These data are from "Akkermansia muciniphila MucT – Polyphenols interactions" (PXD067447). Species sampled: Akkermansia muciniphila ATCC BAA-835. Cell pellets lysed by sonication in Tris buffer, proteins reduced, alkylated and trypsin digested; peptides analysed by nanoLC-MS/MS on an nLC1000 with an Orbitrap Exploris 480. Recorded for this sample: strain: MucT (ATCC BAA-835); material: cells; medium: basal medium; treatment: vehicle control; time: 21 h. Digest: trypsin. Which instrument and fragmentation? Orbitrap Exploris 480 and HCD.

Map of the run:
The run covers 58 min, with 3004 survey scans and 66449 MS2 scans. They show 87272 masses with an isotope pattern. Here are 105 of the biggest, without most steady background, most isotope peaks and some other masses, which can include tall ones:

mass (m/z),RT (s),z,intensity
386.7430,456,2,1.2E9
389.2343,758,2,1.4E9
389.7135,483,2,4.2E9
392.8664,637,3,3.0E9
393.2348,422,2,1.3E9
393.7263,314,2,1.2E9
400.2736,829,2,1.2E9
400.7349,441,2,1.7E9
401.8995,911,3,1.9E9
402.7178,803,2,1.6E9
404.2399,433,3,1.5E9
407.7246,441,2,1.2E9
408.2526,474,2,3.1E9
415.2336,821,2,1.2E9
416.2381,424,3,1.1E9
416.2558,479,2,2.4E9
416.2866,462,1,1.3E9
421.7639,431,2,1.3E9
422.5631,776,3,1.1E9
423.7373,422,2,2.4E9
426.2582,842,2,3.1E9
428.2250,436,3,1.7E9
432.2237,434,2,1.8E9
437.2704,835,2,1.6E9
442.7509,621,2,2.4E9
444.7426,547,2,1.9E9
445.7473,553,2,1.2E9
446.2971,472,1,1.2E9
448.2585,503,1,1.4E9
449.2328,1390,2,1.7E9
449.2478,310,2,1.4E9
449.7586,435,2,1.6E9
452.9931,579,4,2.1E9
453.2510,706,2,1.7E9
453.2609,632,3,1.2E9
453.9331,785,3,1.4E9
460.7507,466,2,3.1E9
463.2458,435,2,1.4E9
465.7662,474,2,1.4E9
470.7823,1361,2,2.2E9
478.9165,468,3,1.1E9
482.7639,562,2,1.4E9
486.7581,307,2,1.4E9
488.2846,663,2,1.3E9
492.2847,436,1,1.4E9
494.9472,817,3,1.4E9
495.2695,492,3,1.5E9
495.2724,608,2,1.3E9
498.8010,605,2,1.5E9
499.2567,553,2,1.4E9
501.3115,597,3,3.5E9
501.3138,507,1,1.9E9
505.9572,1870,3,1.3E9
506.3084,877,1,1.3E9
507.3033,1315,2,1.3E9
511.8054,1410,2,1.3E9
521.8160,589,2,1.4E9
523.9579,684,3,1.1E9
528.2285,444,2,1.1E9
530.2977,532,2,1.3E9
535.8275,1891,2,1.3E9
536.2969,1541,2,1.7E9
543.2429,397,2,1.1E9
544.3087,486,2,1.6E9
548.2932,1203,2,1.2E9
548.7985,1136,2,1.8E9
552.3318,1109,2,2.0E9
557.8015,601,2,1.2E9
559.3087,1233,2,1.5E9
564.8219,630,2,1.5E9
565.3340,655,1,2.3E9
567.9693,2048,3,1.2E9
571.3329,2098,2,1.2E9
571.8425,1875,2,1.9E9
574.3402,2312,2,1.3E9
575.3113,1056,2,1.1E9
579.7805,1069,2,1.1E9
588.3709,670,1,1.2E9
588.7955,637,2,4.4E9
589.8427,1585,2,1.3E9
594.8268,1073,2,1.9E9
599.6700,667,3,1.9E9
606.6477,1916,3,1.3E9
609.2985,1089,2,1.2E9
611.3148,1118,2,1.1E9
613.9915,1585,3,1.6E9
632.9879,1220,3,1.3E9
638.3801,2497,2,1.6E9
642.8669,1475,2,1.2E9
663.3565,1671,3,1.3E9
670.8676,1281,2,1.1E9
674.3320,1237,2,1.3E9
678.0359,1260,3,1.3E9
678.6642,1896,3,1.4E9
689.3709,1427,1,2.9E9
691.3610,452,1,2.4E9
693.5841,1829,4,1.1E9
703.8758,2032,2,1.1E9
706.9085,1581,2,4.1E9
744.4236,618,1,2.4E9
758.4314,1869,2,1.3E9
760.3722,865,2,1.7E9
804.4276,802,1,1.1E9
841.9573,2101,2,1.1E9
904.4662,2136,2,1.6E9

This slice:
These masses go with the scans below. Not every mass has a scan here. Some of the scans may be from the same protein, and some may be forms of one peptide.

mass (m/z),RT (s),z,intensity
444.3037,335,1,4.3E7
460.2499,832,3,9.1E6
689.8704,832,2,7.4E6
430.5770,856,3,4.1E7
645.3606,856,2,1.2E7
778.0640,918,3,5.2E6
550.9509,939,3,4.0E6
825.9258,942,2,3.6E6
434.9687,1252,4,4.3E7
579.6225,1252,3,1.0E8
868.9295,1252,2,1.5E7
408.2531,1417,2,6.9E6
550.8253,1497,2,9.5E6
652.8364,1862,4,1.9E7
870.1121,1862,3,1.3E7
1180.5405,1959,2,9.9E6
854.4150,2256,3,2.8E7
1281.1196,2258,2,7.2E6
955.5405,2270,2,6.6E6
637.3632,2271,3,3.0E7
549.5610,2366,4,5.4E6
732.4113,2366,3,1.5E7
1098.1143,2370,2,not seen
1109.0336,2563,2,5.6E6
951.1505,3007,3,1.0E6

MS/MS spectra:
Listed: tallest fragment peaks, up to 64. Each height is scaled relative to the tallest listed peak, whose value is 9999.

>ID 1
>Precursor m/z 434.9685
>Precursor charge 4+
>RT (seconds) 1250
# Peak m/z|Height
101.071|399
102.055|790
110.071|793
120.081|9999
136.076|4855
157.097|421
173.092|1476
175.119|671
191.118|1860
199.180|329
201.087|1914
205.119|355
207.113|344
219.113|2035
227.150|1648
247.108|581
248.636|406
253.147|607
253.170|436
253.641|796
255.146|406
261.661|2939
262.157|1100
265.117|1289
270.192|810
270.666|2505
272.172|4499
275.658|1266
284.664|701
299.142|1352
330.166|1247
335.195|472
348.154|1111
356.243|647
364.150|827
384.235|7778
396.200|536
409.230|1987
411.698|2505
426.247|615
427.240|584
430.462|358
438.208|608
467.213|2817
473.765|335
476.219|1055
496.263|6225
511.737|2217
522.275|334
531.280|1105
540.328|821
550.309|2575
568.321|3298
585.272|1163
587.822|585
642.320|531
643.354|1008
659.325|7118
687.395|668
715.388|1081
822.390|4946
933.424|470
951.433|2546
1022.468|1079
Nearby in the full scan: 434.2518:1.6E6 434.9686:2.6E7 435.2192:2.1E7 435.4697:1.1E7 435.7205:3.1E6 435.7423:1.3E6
Identified fragments:
ion	m/z
imm F	120.081
b3+	384.235
y5+	659.325
y4+	496.263
y6+	822.390
imm Y	136.076
y2+	272.172
b5+	568.321
y7-H2O++	467.213
b5-H2O+	550.309
y7+	951.433
y6++	411.698
y8++	511.737
int FA	219.113
y3+	409.230
int AE	201.087
int FA-CO	191.118
int AE-CO	173.092
b5-H2O++	275.658
y5++	330.166
y9++	585.272
int FAE	348.154
b6+	715.388
y8+	1022.468
y7++	476.219
int AEY	364.150
a5+	540.328
b2+	270.192
imm H	110.071
imm E	102.055
b5++	284.664
y1+	175.119
a6+	687.395
a3+	356.243
y7-H2O+	933.424
y4++	248.636
y2-NH3+	255.146
p-H2O++++	430.462
y3++	205.119
Peptide: LRNPSFAEYYSHPR (prob. 99%)

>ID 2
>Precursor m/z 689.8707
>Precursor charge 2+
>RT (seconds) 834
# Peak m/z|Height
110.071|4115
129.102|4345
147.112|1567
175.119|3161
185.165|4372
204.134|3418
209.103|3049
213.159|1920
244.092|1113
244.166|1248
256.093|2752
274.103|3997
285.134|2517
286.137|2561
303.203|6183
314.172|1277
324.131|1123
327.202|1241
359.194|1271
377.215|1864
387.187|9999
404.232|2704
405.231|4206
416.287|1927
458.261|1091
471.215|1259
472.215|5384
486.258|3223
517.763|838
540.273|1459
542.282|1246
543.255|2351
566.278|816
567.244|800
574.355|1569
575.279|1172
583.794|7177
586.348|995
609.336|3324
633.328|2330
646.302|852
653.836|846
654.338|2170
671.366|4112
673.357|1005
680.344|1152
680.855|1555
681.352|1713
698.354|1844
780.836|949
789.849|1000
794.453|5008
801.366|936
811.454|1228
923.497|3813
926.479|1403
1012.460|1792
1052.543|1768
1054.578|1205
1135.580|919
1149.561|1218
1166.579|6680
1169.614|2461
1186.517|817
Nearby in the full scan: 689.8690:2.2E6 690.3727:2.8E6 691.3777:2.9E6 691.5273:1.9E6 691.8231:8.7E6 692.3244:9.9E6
Identified fragments:
ion	m/z
y10++	583.794
y10+	1166.579
y7+	794.453
a2+	185.165
y8+	923.497
y5+	609.336
y1+	175.119
y3-NH3+	404.232
y11++	633.328
b2+	213.159
y9+	1052.543
p-NH3++	681.352
b3+	327.202
y10-NH3+	1149.561
y10-NH3++	575.279
y9-H2O++	517.763
Peptide: LVNEEGKSTFVR (prob. 99%)

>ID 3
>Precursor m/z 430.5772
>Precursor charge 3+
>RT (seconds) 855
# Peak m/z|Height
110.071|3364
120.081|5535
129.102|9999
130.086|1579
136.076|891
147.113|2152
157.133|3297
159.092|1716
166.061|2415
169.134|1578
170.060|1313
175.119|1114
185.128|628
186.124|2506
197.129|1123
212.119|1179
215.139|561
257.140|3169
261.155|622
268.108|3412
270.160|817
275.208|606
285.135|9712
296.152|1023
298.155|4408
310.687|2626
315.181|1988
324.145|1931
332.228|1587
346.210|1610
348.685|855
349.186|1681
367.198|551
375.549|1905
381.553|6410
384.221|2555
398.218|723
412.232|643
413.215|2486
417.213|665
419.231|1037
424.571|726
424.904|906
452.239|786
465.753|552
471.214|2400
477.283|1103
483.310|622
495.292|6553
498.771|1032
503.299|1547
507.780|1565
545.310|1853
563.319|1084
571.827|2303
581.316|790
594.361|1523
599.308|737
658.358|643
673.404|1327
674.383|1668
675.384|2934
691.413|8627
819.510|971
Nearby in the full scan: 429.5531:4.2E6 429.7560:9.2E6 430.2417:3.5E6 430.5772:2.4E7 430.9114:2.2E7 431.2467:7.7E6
Identified fragments:
ion	m/z
y1-H2O+	129.102
b2+	285.135
y6+	691.413
y4+	495.292
y9+++	381.553
imm F	120.081
imm H	110.071
a2+	257.140
int GK	186.124
b3+	471.214
y9++	571.827
y1+	147.113
int WK	315.181
int HW	324.145
int PVYGK	545.310
imm W	159.092
int YGK	349.186
y6-NH3+	674.383
y6++	346.210
y3+	332.228
y1-NH3+	130.086
int PV-CO	169.134
y8++	503.299
y5+	594.361
int PV	197.129
y4-H2O+	477.283
y9-NH3++	563.319
int HW-CO	296.152
y7+	819.510
p-NH3+++	424.904
imm Y	136.076
b5++	348.685
int HWK	452.239
b4+	599.308
p-H2O+++	424.571
b6++	398.218
int PVYG	417.213
int WKP	412.232
y2+	275.208
Peptide: FHWKPVYGKK (prob. 99%)

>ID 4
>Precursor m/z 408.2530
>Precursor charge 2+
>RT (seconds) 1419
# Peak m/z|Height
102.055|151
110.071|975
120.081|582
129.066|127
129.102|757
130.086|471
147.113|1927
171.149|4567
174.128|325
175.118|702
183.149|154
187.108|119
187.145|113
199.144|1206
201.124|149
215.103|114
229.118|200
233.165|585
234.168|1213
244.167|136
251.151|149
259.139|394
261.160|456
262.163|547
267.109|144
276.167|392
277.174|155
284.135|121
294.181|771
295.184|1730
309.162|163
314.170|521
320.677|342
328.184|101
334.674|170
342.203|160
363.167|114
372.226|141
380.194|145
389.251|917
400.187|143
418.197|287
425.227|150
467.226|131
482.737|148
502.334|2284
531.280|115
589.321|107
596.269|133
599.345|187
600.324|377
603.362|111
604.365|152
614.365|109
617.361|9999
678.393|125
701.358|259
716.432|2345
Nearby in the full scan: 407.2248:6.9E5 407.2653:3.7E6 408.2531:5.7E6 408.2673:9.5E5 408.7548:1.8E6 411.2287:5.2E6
Identified fragments:
ion	m/z
y5+	617.361
a2+	171.149
y6+	716.432
y4+	502.334
b2+	199.144
y3+	389.251
y1+	175.118
b3+	314.170
y2-NH3+	259.139
y2+	276.167
int DL	229.118
y5-H2O+	599.345
int DLL	342.203
int DL-CO	201.124
y3-NH3+	372.226
int VD-CO	187.108
int VD	215.103
int VDL	328.184
Peptide: VVDLLTR (prob. 99%)

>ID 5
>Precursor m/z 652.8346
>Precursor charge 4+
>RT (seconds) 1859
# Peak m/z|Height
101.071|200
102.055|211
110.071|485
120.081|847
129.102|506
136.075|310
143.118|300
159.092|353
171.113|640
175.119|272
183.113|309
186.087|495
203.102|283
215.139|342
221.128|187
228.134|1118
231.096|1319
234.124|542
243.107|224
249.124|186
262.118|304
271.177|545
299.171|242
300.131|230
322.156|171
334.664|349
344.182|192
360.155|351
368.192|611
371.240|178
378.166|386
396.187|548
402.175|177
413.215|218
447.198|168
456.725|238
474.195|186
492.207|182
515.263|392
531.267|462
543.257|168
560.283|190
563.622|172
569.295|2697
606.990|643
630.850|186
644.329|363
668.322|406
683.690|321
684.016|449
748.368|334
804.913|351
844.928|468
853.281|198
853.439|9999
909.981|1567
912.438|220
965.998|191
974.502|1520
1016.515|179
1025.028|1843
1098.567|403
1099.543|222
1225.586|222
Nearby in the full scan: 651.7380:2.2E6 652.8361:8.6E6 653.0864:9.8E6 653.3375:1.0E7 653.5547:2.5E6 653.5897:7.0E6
Identified fragments:
ion	m/z
y14++	853.439
y14+++	569.295
y17++	1025.028
y15++	909.981
y16++	974.502
int TE	231.096
b3+	228.134
imm F	120.081
y15+++	606.990
b2+	171.113
b5-NH3+	396.187
a4+	271.177
int NF-CO	234.124
int AN	186.087
imm H	110.071
y14-NH3++	844.928
y4+	531.267
y5+	668.322
y18++	1098.567
int FTE	378.166
int FTE-H2O	360.155
y13++	804.913
y5++	334.664
y12++	748.368
y17+++	683.690
int NF	262.118
a2+	143.118
int TE-CO	203.102
y1+	175.119
b4+	299.171
y7++	456.725
int GGAN	300.131
int NQ	243.107
y10+	1225.586
y7+	912.438
b5+	413.215
imm E	102.055
imm Q	101.071
int TEI	344.182
y16-NH3++	965.998
b6+	560.283
int FT-CO	221.128
int FT	249.124
int NFTE	492.207
y17-NH3++	1016.515
b6-NH3+	543.257
Peptide: LGGANFTEIPINRPICPFHNNQR (prob. 99%)

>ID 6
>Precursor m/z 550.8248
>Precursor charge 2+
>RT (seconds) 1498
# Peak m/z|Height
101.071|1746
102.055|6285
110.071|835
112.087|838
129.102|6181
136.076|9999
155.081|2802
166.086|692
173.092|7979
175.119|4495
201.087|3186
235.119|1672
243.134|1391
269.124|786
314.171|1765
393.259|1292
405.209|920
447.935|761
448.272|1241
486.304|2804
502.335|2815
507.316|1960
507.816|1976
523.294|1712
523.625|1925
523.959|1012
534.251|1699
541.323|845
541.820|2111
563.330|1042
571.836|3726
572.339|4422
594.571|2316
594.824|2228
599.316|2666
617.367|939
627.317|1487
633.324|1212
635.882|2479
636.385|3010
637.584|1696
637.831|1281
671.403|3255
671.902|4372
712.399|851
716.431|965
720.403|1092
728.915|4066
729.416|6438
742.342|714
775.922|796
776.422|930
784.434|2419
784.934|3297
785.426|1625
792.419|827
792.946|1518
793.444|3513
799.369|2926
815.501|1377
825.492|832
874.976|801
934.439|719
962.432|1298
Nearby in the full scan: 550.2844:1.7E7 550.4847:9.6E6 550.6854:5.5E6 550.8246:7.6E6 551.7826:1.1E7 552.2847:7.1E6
Relative to scan 4, the neutral mass is about 285.14 Da heavier. Recurring here: that scan's y1+, y4+, y5+ and y6+. Shifted by that mass: that scan's b3+ to 599.316 (b5+ here).
Identified fragments:
ion	m/z
a1+	102.055
y1+	175.119
y4+	502.335
y8++	486.304
b5+	599.316
p-H2O++	541.820
y7+	815.501
y6+	716.431
y5+	617.367
b6+	712.399
imm R-NH3	112.087
b7+	825.492
b2-NH3+	269.124
Peptide: ERVVDLLTR (prob. 99%)

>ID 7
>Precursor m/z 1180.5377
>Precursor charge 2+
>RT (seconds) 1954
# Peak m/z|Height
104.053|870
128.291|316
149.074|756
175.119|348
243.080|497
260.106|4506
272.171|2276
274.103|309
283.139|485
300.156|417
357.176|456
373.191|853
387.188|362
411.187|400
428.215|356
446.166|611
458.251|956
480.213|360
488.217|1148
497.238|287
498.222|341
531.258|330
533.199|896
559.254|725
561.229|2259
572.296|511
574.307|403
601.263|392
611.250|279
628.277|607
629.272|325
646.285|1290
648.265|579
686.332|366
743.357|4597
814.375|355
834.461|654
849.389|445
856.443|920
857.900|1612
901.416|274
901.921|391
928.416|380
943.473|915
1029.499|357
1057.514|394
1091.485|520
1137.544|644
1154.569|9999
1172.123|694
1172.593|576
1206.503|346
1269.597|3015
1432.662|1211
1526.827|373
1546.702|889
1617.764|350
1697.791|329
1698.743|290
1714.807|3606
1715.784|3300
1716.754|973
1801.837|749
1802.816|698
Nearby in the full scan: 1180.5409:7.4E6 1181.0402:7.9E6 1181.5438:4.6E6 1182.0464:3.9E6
Identified fragments:
ion	m/z
y10+	1154.569
y6+	743.357
b2+	260.106
y15+	1714.807
y11+	1269.597
y2+	272.171
int PANYD	561.229
y15++	857.900
b6+	646.285
y12+	1432.662
b4+	488.217
y3+	458.251
y7+	856.443
y8+	943.473
y13+	1546.702
imm M	104.053
b3+	373.191
y16+	1801.837
b5+	559.254
y10-NH3+	1137.544
b6-H2O+	628.277
b10+	1091.485
y4+	572.296
b2-NH3+	243.080
int PAN	283.139
int QID	357.176
y15-NH3++	849.389
int IDA	300.156
y9+	1057.514
y16++ 13C	901.921
b9+	928.416
y5+	686.332
int IDAS	387.188
int QIDA	428.215
b8+	814.375
y1+	175.119
b11+	1206.503
a5+	531.258
int DAS	274.103
y16++	901.416
Peptide: MQIDASPANYDPNSIGNNWPR (prob. 99%)

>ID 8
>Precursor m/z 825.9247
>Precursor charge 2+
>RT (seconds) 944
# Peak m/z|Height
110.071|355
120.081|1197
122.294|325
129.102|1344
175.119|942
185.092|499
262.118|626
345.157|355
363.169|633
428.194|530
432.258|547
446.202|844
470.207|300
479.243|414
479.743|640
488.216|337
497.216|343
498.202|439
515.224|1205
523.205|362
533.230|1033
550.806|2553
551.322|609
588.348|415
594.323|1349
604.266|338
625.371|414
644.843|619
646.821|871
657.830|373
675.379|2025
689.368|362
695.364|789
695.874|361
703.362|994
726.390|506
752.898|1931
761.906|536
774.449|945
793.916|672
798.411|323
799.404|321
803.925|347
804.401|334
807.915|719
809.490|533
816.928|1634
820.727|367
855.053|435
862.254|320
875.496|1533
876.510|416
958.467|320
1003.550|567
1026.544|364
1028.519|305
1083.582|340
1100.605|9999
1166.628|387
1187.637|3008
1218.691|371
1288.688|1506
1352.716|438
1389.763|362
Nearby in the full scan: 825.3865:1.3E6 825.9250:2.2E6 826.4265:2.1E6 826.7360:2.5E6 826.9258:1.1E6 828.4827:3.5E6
Identified fragments:
ion	m/z
y10+	1100.605
y11+	1187.637
y10++	550.806
y6+	675.379
p-H2O++	816.928
y8+	875.496
y12+	1288.688
y11++	594.323
imm F	120.081
b6-H2O+	533.230
y7+	774.449
y1+	175.119
b5-H2O+	446.202
y13++	695.364
b4+	363.169
b3+	262.118
y12++	644.843
y9+	1003.550
y3+	432.258
int SP	185.092
y5+	588.348
b4-H2O+	345.157
y10-NH3+	1083.582
b10-H2O+	958.467
Peptide: GGFTTSPQTVSGVKER (prob. 99%)

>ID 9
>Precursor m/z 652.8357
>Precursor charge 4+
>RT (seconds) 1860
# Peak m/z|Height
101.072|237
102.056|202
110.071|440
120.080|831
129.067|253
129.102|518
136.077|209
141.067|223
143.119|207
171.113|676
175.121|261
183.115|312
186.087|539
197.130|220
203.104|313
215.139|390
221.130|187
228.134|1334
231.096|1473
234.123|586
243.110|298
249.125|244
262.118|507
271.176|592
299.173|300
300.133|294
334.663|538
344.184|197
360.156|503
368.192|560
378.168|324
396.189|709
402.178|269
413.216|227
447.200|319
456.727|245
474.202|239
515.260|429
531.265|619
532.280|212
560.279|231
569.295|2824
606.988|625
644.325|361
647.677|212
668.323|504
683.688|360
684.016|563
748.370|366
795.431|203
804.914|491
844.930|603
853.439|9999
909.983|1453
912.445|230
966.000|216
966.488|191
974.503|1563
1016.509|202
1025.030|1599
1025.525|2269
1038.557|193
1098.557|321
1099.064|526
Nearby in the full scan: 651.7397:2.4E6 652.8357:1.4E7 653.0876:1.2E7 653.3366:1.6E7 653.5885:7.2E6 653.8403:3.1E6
Same precursor as scan 5 and at about the same time. Shared peaks include scan 5's y14++, y14+++, y15++, y15+++, y16++, y17++, y17+++ and y18++.
Identified fragments:
ion	m/z
y14++	853.439
y14+++	569.295
y17++ 13C	1025.525
y17++	1025.030
y16++	974.503
int TE	231.096
y15++	909.983
b3+	228.134
imm F	120.080
b5-NH3+	396.189
b2+	171.113
y15+++	606.988
y4+	531.265
y14-NH3++	844.930
a4+	271.176
int NF-CO	234.123
int AN	186.087
y5++	334.663
y18++ 13C	1099.064
int NF	262.118
y5+	668.323
int FTE-H2O	360.156
y13++	804.914
imm H	110.071
y12++	748.370
y17+++	683.688
int FTE	378.168
y18++	1098.557
int TE-CO	203.104
b4+	299.173
int NQ	243.110
int GGAN	300.133
y1+	175.121
int GA	129.067
y7++	456.727
int FT	249.125
imm Q	101.072
b6+	560.279
y7+	912.445
b5+	413.216
y16-NH3++	966.000
a2+	143.119
y17-NH3++	1016.509
imm E	102.056
int TEI	344.184
int FT-CO	221.130
Peptide: LGGANFTEIPINRPICPFHNNQR (prob. 99%)

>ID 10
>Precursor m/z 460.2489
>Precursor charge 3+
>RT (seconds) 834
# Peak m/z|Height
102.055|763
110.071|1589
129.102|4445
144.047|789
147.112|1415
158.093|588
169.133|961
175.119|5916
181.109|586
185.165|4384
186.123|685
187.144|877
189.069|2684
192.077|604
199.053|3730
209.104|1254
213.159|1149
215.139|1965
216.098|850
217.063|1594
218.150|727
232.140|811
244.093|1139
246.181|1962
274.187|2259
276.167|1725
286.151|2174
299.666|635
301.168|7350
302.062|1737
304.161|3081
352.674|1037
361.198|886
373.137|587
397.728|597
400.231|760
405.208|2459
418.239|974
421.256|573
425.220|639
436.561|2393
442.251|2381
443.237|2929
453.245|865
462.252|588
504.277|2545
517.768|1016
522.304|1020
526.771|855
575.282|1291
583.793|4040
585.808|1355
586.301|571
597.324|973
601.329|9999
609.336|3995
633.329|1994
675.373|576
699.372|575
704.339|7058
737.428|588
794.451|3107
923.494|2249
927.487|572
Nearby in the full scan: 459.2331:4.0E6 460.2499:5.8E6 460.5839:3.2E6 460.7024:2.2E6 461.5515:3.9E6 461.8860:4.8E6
The same neutral mass as scan 2, in a different charge state and at about the same time. The peaks in common include scan 2's b2+, y1+, y5+, y7+, y8+, y10++ and y11++.
Identified fragments:
ion	m/z
y1+	175.119
a2+	185.165
y10++	583.793
y5+	609.336
y7+	794.451
y2+	274.187
y8+	923.494
y11++	633.329
y10-NH3++	575.282
b2+	213.159
y4+	522.304
y9-H2O++	517.768
y8-H2O++	453.245
y9++	526.771
imm E	102.055
y7++	397.728
y8++	462.252
y1-NH3+	158.093
y6+	737.428
int NEE	373.137
y3+	421.256
Peptide: LVNEEGKSTFVR (prob. 99%)

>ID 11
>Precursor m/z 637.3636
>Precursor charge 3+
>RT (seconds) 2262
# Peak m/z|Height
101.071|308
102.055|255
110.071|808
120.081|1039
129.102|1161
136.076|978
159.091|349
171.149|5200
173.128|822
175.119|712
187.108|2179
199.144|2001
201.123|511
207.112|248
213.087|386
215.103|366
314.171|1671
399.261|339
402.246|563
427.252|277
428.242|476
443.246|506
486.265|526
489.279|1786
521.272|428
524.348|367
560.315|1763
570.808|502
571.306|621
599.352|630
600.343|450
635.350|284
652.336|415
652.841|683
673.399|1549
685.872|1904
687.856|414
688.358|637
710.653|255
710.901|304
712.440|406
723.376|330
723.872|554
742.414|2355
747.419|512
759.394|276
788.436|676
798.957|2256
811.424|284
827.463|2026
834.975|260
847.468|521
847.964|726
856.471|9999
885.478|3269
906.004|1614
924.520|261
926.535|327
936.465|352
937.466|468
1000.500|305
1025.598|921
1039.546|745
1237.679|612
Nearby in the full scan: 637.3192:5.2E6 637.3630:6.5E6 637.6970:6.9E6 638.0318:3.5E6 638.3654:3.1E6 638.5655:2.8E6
Compared with scan 4, this peptide measures about 1094.58 Da heavier. Recurring here: scan 4's b2+, b3+ and y1+.
Identified fragments:
ion	m/z
y16++	856.471
a2+	171.149
y9+	885.478
y14++	742.414
y15++	798.957
int VD-CO	187.108
b2+	199.144
y13++	685.872
y5+	489.279
y6+	560.315
b3+	314.171
y17++	906.004
y7+	673.399
b9+	1025.598
y16-NH3++	847.964
y1+	175.119
b11+	1237.679
y4+	402.246
int TRID	486.265
y16-H2O++	847.468
y9++	443.246
int DP	213.087
int VD	215.103
a4+	399.261
y10+	1000.500
y12++	635.350
b4+	427.252
Peptide: VVDLLTRIDPDLASGVAR (prob. 99%)

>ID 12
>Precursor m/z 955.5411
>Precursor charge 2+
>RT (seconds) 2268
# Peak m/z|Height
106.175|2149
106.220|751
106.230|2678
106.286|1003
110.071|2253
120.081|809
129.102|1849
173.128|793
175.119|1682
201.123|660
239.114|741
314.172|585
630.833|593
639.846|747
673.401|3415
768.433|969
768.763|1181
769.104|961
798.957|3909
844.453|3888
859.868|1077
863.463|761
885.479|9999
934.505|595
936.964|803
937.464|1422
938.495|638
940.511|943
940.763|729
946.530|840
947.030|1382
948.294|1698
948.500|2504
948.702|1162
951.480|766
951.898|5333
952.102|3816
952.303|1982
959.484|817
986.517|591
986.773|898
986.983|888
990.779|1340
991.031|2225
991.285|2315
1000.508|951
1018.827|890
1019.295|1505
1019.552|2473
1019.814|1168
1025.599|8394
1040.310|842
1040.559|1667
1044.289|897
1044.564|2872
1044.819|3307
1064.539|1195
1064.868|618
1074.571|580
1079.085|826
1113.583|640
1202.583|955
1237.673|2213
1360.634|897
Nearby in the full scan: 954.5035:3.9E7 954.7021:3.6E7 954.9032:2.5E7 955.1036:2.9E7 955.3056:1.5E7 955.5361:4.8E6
The same neutral mass as scan 11, in a different charge state and at about the same time. The peaks in common include that scan's b3+, b9+, b11+, y1+, y7+, y9+, y10+ and y15++.
Identified fragments:
ion	m/z
y9+	885.479
b9+	1025.599
y15++	798.957
y7+	673.401
b11+	1237.673
y1+	175.119
p-NH3++	947.030
y10+	1000.508
p-H2O++	946.530
y11+	1113.583
b3+	314.172
Peptide: VVDLLTRIDPDLASGVAR (prob. 90%)

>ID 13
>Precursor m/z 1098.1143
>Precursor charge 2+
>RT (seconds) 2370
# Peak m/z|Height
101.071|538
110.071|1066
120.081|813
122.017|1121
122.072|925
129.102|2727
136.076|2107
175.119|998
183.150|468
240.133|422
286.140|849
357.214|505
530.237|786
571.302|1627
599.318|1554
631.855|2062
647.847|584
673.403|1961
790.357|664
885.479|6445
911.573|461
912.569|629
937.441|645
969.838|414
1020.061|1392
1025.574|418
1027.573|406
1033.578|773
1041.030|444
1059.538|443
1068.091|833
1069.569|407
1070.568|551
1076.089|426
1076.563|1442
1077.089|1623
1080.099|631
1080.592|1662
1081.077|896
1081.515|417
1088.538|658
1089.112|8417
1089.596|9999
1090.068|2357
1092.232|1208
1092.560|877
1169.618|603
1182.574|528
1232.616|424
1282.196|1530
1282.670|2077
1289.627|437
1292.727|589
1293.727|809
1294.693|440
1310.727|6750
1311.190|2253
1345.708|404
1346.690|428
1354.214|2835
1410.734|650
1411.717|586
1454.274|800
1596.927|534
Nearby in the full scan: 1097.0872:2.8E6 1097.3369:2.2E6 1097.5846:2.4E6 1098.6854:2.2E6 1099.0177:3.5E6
Relative to scan 11, this peptide measures about 285.15 Da heavier. Shared peaks include scan 11's y1+, y7+ and y9+. Moved by the same mass: that scan's b3+ to 599.318 (b5+ here), b9+ to 1310.727 (b11+ here).
Identified fragments:
ion	m/z
p-NH3++	1089.596
p-H2O++	1089.112
b11+	1310.727
y9+	885.479
y7+	673.403
b5+	599.318
y1+	175.119
b11-NH3+	1293.727
y19++	1033.578
b11-H2O+	1292.727
y15+	1596.927
Peptide: ERVVDLLTRIDPDLASGVAR (prob. 90%)

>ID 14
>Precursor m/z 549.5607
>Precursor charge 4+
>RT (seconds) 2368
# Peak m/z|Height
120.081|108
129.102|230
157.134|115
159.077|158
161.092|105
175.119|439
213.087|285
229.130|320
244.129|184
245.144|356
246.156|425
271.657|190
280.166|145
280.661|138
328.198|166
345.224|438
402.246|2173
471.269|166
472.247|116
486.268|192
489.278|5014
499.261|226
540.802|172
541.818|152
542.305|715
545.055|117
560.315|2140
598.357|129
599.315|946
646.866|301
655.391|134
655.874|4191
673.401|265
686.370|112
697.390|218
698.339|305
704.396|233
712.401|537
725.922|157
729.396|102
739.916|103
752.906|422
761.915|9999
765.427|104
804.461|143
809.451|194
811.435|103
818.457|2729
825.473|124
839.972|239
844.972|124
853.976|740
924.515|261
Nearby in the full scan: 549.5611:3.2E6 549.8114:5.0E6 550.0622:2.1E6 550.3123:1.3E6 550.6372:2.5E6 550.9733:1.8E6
Same neutral mass as scan 13, at another charge and at about the same time. Recurring here: scan 13's b5+, y1+ and y7+.
Identified fragments:
ion	m/z
b13++	761.915
y5+	489.278
b11++	655.874
b14++	818.457
y4+	402.246
y6+	560.315
b5+	599.315
b15++	853.976
y6-H2O+	542.305
b6+	712.401
y1+	175.119
y3+	345.224
y2+	246.156
b13-H2O++	752.906
y5++	245.144
y2-NH3+	229.130
b11-H2O++	646.866
int DP	213.087
y7+	673.401
b12++	704.396
b14-H2O++	809.451
int TRID	486.268
y6-H2O++	271.657
int SGV	244.129
y3-NH3+	328.198
y5-H2O+	471.269
int AS	159.077
b9++	541.818
y6++	280.661
y7-H2O+	655.391
b10++	598.357
b15-H2O++	844.972
p-H2O++++	545.055
y5-NH3+	472.247
Peptide: ERVVDLLTRIDPDLASGVAR (prob. 99%)

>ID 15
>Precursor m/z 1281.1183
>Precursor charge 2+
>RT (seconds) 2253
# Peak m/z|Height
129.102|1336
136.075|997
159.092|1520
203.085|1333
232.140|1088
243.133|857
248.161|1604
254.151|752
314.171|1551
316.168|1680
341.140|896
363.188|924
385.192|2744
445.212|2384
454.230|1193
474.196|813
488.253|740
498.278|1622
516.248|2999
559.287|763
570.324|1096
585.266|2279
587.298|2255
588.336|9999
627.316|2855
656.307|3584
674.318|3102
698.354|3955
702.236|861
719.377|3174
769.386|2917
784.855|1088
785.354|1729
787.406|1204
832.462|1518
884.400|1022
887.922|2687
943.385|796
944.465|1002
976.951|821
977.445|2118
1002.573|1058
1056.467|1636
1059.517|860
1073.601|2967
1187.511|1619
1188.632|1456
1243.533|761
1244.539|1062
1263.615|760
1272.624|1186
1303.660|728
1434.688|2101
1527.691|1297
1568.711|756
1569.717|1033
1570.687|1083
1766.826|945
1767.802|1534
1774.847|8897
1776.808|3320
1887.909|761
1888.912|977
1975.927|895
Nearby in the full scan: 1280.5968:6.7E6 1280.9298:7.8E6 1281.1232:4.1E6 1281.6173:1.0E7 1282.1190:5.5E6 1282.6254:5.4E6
Identified fragments:
ion	m/z
y5+	588.336
y16+	1774.847
b7-H2O+	656.307
y6+	719.377
b7+	674.318
b5+	516.248
y10+	1073.601
b8-H2O+	769.386
y16++	887.922
b4+	445.212
y13+	1434.688
b3+	316.168
y2+	248.161
int LEA	314.171
y7+	832.462
y11+	1188.632
y1-H2O+	129.102
b2+	203.085
b8+	787.406
int LPQD	454.230
y5-H2O+	570.324
y9+	1002.573
y17++	944.465
y17+ 13C	1888.912
y3+	363.188
int PQDMDD	702.236
int LE	243.133
y17+	1887.909
a5+	488.253
y12+	1303.660
Peptide: AMLEAASLPQDMDDAGLLMPKDTK (prob. 99%)

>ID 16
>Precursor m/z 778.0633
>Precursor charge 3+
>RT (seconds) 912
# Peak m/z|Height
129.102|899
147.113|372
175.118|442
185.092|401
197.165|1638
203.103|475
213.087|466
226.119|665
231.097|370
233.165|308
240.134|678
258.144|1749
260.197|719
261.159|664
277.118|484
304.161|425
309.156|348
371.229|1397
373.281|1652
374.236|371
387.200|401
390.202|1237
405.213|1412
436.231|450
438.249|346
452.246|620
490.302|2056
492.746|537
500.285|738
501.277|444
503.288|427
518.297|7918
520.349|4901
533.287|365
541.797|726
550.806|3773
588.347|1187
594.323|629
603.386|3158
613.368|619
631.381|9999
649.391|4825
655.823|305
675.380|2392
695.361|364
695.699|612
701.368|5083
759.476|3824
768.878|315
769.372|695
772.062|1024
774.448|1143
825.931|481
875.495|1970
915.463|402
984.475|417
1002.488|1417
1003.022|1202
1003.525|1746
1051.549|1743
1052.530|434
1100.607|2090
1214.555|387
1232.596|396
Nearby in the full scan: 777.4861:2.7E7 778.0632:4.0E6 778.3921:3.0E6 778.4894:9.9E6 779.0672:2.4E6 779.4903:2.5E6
Relative to scan 8, the neutral mass is about 681.33 Da heavier. Recurring here: that scan's y1+, y5+, y6+, y7+, y8+, y10+, y10++ and y11++.
Identified fragments:
ion	m/z
y20+++	701.368
y10++	550.806
y6+	675.380
y10+	1100.607
y8+	875.495
y19++ 13C	1003.525
y20++	1051.549
y19++	1003.022
y5+	588.347
y7+	774.448
p-H2O+++	772.062
y10-H2O++	541.797
y11++	594.323
y16++	825.931
a2+	203.103
b2-H2O+	213.087
y1+	175.118
y2+	304.161
b2+	231.097
y8++	438.249
Peptide: ETPPEKGGFTTSPQTVSGVKER (prob. 99%)

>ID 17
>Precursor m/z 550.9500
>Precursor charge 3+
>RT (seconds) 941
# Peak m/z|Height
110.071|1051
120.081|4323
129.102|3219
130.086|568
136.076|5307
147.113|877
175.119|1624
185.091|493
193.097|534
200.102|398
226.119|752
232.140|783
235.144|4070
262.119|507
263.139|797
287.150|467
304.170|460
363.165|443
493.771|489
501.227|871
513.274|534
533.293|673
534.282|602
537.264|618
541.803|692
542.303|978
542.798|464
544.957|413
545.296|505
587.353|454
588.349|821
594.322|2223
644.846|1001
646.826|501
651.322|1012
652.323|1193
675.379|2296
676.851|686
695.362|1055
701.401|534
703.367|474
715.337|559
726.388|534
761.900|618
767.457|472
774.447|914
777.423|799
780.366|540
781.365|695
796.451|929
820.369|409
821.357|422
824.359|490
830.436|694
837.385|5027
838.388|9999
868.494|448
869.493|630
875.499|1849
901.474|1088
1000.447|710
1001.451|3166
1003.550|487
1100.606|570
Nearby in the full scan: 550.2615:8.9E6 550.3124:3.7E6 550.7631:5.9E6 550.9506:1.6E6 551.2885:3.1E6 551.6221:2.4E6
The same neutral mass as scan 8, in a different charge state and at about the same time. Shared peaks include scan 8's y6+, y7+, y8+, y9+, y10+, y11++, y12++ and y13++.
Identified fragments:
ion	m/z
imm F	120.081
y6+	675.379
y11++	594.322
y8+	875.499
y1+	175.119
y13++	695.362
y12++	644.846
y7+	774.447
y5+	588.349
y10-H2O++	541.803
y10+	1100.606
b3+	262.119
p-H2O+++ 13C	545.296
y9-NH3++	493.771
y9+	1003.550
b4+	363.165
p-H2O+++	544.957
Peptide: GGFTTSPQTVSGVKER (prob. 90%)
Likely co-fragmented peptide: VYGENNTFR (2+, m/z 550.26): b2+ 263.139, y5+ 651.322, y6+ 780.366, y7+ 837.385, y8+ 1000.447

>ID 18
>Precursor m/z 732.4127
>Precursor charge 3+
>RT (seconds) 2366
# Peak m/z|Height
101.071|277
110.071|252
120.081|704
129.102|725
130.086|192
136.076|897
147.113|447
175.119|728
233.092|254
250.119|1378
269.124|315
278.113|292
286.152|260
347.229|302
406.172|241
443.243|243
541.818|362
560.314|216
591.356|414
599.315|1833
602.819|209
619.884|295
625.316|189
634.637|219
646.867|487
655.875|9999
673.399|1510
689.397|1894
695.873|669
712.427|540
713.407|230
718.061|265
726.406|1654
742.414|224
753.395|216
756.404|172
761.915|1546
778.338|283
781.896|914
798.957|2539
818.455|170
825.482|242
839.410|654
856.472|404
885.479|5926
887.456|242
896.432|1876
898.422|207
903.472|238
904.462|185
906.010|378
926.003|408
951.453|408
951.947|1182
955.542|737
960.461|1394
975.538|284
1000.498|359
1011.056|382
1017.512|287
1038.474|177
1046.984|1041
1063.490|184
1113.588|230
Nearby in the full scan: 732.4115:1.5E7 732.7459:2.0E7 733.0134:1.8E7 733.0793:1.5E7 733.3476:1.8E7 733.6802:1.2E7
The same neutral mass as scan 13, at another charge and at about the same time. The peaks in common include scan 13's b5+, y1+, y7+ and y9+.
Identified fragments:
ion	m/z
b11++	655.875
y9+	885.479
y15++	798.957
y19+++	689.397
b5+	599.315
p-H2O+++	726.406
b13++	761.915
y7+	673.399
y18++	955.542
y1+	175.119
b11-H2O++	646.867
b17++	926.003
y16++	856.472
b19++	1011.056
y17++	906.010
b9++	541.818
y10+	1000.498
b2-NH3+	269.124
b18++	975.538
b2+	286.152
y9++	443.243
b7+	825.482
y11+	1113.588
y14++	742.414
b13-NH3++	753.395
y6+	560.314
b14++	818.455
Peptide: ERVVDLLTRIDPDLASGVAR (prob. 99%)
Likely co-fragmented peptide: LGQRVDSFNIDAFVNGKWVCIDNEGK (4+, m/z 731.87): y1+ 147.113, b7+ 756.404, y7+ 778.338, b8+ 903.472, b9+ 1017.512, y9+ 1063.490

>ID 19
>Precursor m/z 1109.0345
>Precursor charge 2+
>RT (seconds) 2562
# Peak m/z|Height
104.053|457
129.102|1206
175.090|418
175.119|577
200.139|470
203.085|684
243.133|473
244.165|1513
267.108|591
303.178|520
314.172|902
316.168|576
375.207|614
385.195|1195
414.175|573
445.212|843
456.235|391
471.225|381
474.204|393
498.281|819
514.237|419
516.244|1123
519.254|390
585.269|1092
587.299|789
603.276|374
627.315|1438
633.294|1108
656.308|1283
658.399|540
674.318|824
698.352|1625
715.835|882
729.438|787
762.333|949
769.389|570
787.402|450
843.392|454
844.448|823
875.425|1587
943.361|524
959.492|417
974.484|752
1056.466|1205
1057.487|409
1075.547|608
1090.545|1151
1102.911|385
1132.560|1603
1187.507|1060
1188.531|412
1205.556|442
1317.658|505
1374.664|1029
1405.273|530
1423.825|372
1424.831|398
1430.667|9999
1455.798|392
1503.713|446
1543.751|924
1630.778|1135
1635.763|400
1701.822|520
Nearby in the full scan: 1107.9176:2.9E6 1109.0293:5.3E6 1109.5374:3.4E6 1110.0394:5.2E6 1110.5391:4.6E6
Against scan 15, the neutral mass is about 344.17 Da lighter. Recurring here: that scan's b2+, b3+, b4+, b5+, b7+ and b8+. Moved by the same mass: scan 15's y5+ to 244.165 (y2+ here), y6+ to 375.207 (y3+ here), y9+ to 658.399 (y6+ here), y10+ to 729.438 (y7+ here), y11+ to 844.448 (y8+ here).
Identified fragments:
ion	m/z
y13+	1430.667
y2+	244.165
b7-H2O+	656.308
y1-H2O+	129.102
y15+	1630.778
b5+	516.244
y14+	1543.751
int LEA	314.172
y13++	715.835
b4+	445.212
b7+	674.318
y8+	844.448
y7+	729.438
b2+	203.085
y3+	375.207
b3+	316.168
b8-H2O+	769.389
y6+	658.399
y16+	1701.822
int LE	243.133
imm M	104.053
b8+	787.402
y11+	1205.556
a2+	175.090
y9+	959.492
y11-NH3+	1188.531
y11++	603.276
Peptide: AMLEAASLPQDMDDAGLLMPK (prob. 99%)
Likely co-fragmented peptide: AKILGIDLGTTNSCMAVMEGGQGTVLENSEGAR (3+, m/z 1108.22): y1+ 175.119, b2+ 200.139, y3+ 303.178, y5+ 519.254, y6+ 633.294, y7+ 762.333, y8+ 875.425, y11+ 1132.560, y14+ 1374.664, y15+ 1503.713

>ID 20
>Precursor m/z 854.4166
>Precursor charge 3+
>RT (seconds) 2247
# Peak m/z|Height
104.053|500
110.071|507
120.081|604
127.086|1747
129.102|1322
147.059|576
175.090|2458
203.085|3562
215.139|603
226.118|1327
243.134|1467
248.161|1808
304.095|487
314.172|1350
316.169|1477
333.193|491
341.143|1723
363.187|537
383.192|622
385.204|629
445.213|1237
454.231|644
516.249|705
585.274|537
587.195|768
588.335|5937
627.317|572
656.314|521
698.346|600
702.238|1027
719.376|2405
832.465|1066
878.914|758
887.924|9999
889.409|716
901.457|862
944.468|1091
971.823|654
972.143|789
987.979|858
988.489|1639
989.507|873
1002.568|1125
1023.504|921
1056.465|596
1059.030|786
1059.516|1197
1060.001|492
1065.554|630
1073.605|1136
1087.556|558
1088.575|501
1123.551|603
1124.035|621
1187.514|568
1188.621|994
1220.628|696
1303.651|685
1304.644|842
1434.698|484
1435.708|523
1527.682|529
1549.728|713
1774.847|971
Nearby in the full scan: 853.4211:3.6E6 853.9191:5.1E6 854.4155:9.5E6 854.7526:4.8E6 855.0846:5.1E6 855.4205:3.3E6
Same neutral mass as scan 15, in a different charge state and at about the same time. Recurring here: that scan's y9+, y10+, y11+, y12+, y13+, y16+, y16++ and y17++.
Identified fragments:
ion	m/z
y16++	887.924
y5+	588.335
b2+	203.085
a2+	175.090
y6+	719.376
y2+	248.161
int PQD	341.143
y18++ 13C	988.489
b3+	316.169
int LE	243.134
int LEA	314.172
int PQ	226.118
y1-H2O+	129.102
b4+	445.213
y10+	1073.605
y9+	1002.568
y17++	944.468
y7+	832.465
int PQDMDD	702.238
y11+	1188.621
y16+	1774.847
y19++	1023.504
y18++	987.979
y12+ 13C	1304.644
y20++	1059.030
y16-H2O++	878.914
y14+	1549.728
b5+	516.249
y12+	1303.651
int LPQD	454.231
int LE-CO	215.139
y21++	1123.551
y3+	363.187
y13+ 13C	1435.708
b7-H2O+	656.314
imm M	104.053
y13+	1434.698
Peptide: AMLEAASLPQDMDDAGLLMPKDTK (prob. 99%)

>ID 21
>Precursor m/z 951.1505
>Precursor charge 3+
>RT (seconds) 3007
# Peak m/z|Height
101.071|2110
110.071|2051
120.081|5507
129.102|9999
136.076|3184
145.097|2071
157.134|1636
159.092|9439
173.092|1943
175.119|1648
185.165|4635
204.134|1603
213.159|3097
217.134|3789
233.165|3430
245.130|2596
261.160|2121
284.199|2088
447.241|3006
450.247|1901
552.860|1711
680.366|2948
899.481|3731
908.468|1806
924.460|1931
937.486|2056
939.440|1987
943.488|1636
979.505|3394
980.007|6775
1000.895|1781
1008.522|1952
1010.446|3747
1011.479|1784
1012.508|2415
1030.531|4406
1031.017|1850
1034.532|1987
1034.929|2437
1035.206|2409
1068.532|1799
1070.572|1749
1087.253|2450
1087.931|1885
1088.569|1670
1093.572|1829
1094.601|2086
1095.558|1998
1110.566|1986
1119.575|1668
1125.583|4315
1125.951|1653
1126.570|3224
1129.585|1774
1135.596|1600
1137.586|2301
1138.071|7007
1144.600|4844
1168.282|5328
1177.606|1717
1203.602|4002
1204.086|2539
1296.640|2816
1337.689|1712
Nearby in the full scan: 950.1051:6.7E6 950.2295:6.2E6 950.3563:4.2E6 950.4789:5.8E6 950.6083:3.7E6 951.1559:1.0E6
Identified fragments:
ion	m/z
y1-H2O+	129.102
imm W	159.092
y17++ 13C	980.007
imm F	120.081
y10+	1125.583
b20++	1203.602
a2+	233.165
y17++	979.505
b3+	447.241
y6+	680.366
y9+	1012.508
y20++	1137.586
b2+	261.160
imm Q	101.071
imm H	110.071
y2+	204.134
Peptide: LFWMSQTPVEQEHIINAFSFELGK (prob. 90%)

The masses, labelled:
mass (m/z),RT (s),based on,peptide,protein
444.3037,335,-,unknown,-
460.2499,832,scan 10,LVNEEGKSTFVR,Catalase (B2UPA8)
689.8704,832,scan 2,LVNEEGKSTFVR,Catalase (B2UPA8)
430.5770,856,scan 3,FHWKPVYGKK,Catalase (B2UPA8)
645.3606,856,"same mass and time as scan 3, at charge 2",FHWKPVYGKK,Catalase (B2UPA8)
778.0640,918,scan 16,ETPPEKGGFTTSPQTVSGVKER,Catalase (B2UPA8)
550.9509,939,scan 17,GGFTTSPQTVSGVKER,Catalase (B2UPA8)
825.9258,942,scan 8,GGFTTSPQTVSGVKER,Catalase (B2UPA8)
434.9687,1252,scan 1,LRNPSFAEYYSHPR,Catalase (B2UPA8)
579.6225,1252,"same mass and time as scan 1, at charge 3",LRNPSFAEYYSHPR,Catalase (B2UPA8)
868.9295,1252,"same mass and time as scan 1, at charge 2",LRNPSFAEYYSHPR,Catalase (B2UPA8)
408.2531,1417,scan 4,VVDLLTR,Catalase (B2UPA8)
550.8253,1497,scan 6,ERVVDLLTR,Catalase (B2UPA8)
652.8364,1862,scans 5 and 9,LGGANFTEIPINRPICPFHNNQR,Catalase (B2UPA8)
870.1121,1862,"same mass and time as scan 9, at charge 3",LGGANFTEIPINRPICPFHNNQR,Catalase (B2UPA8)
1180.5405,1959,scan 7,MQIDASPANYDPNSIGNNWPR,Catalase (B2UPA8)
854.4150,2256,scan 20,AMLEAASLPQDMDDAGLLMPKDTK,Catalase (B2UPA8)
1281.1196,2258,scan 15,AMLEAASLPQDMDDAGLLMPKDTK,Catalase (B2UPA8)
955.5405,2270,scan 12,VVDLLTRIDPDLASGVAR,Catalase (B2UPA8)
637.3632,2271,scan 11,VVDLLTRIDPDLASGVAR,Catalase (B2UPA8)
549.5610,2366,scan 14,ERVVDLLTRIDPDLASGVAR,Catalase (B2UPA8)
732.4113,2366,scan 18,ERVVDLLTRIDPDLASGVAR,Catalase (B2UPA8)
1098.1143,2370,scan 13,ERVVDLLTRIDPDLASGVAR,Catalase (B2UPA8)
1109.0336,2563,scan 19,AMLEAASLPQDMDDAGLLMPK,Catalase (B2UPA8)
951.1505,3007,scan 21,LFWMSQTPVEQEHIINAFSFELGK,Catalase (B2UPA8)

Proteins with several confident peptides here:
- Scans 1, 2, 3, 4, 5, 6, 7, 8, 9, 10, 11, 12, 13, 14, 15, 16, 17, 18, 19, 20 and 21: 14 peptides of Catalase (Amuc_2070, B2UPA8). These scans cover residues 277-298, 421-443, 449-529, 537-556 and 701-724 of its 751 residues.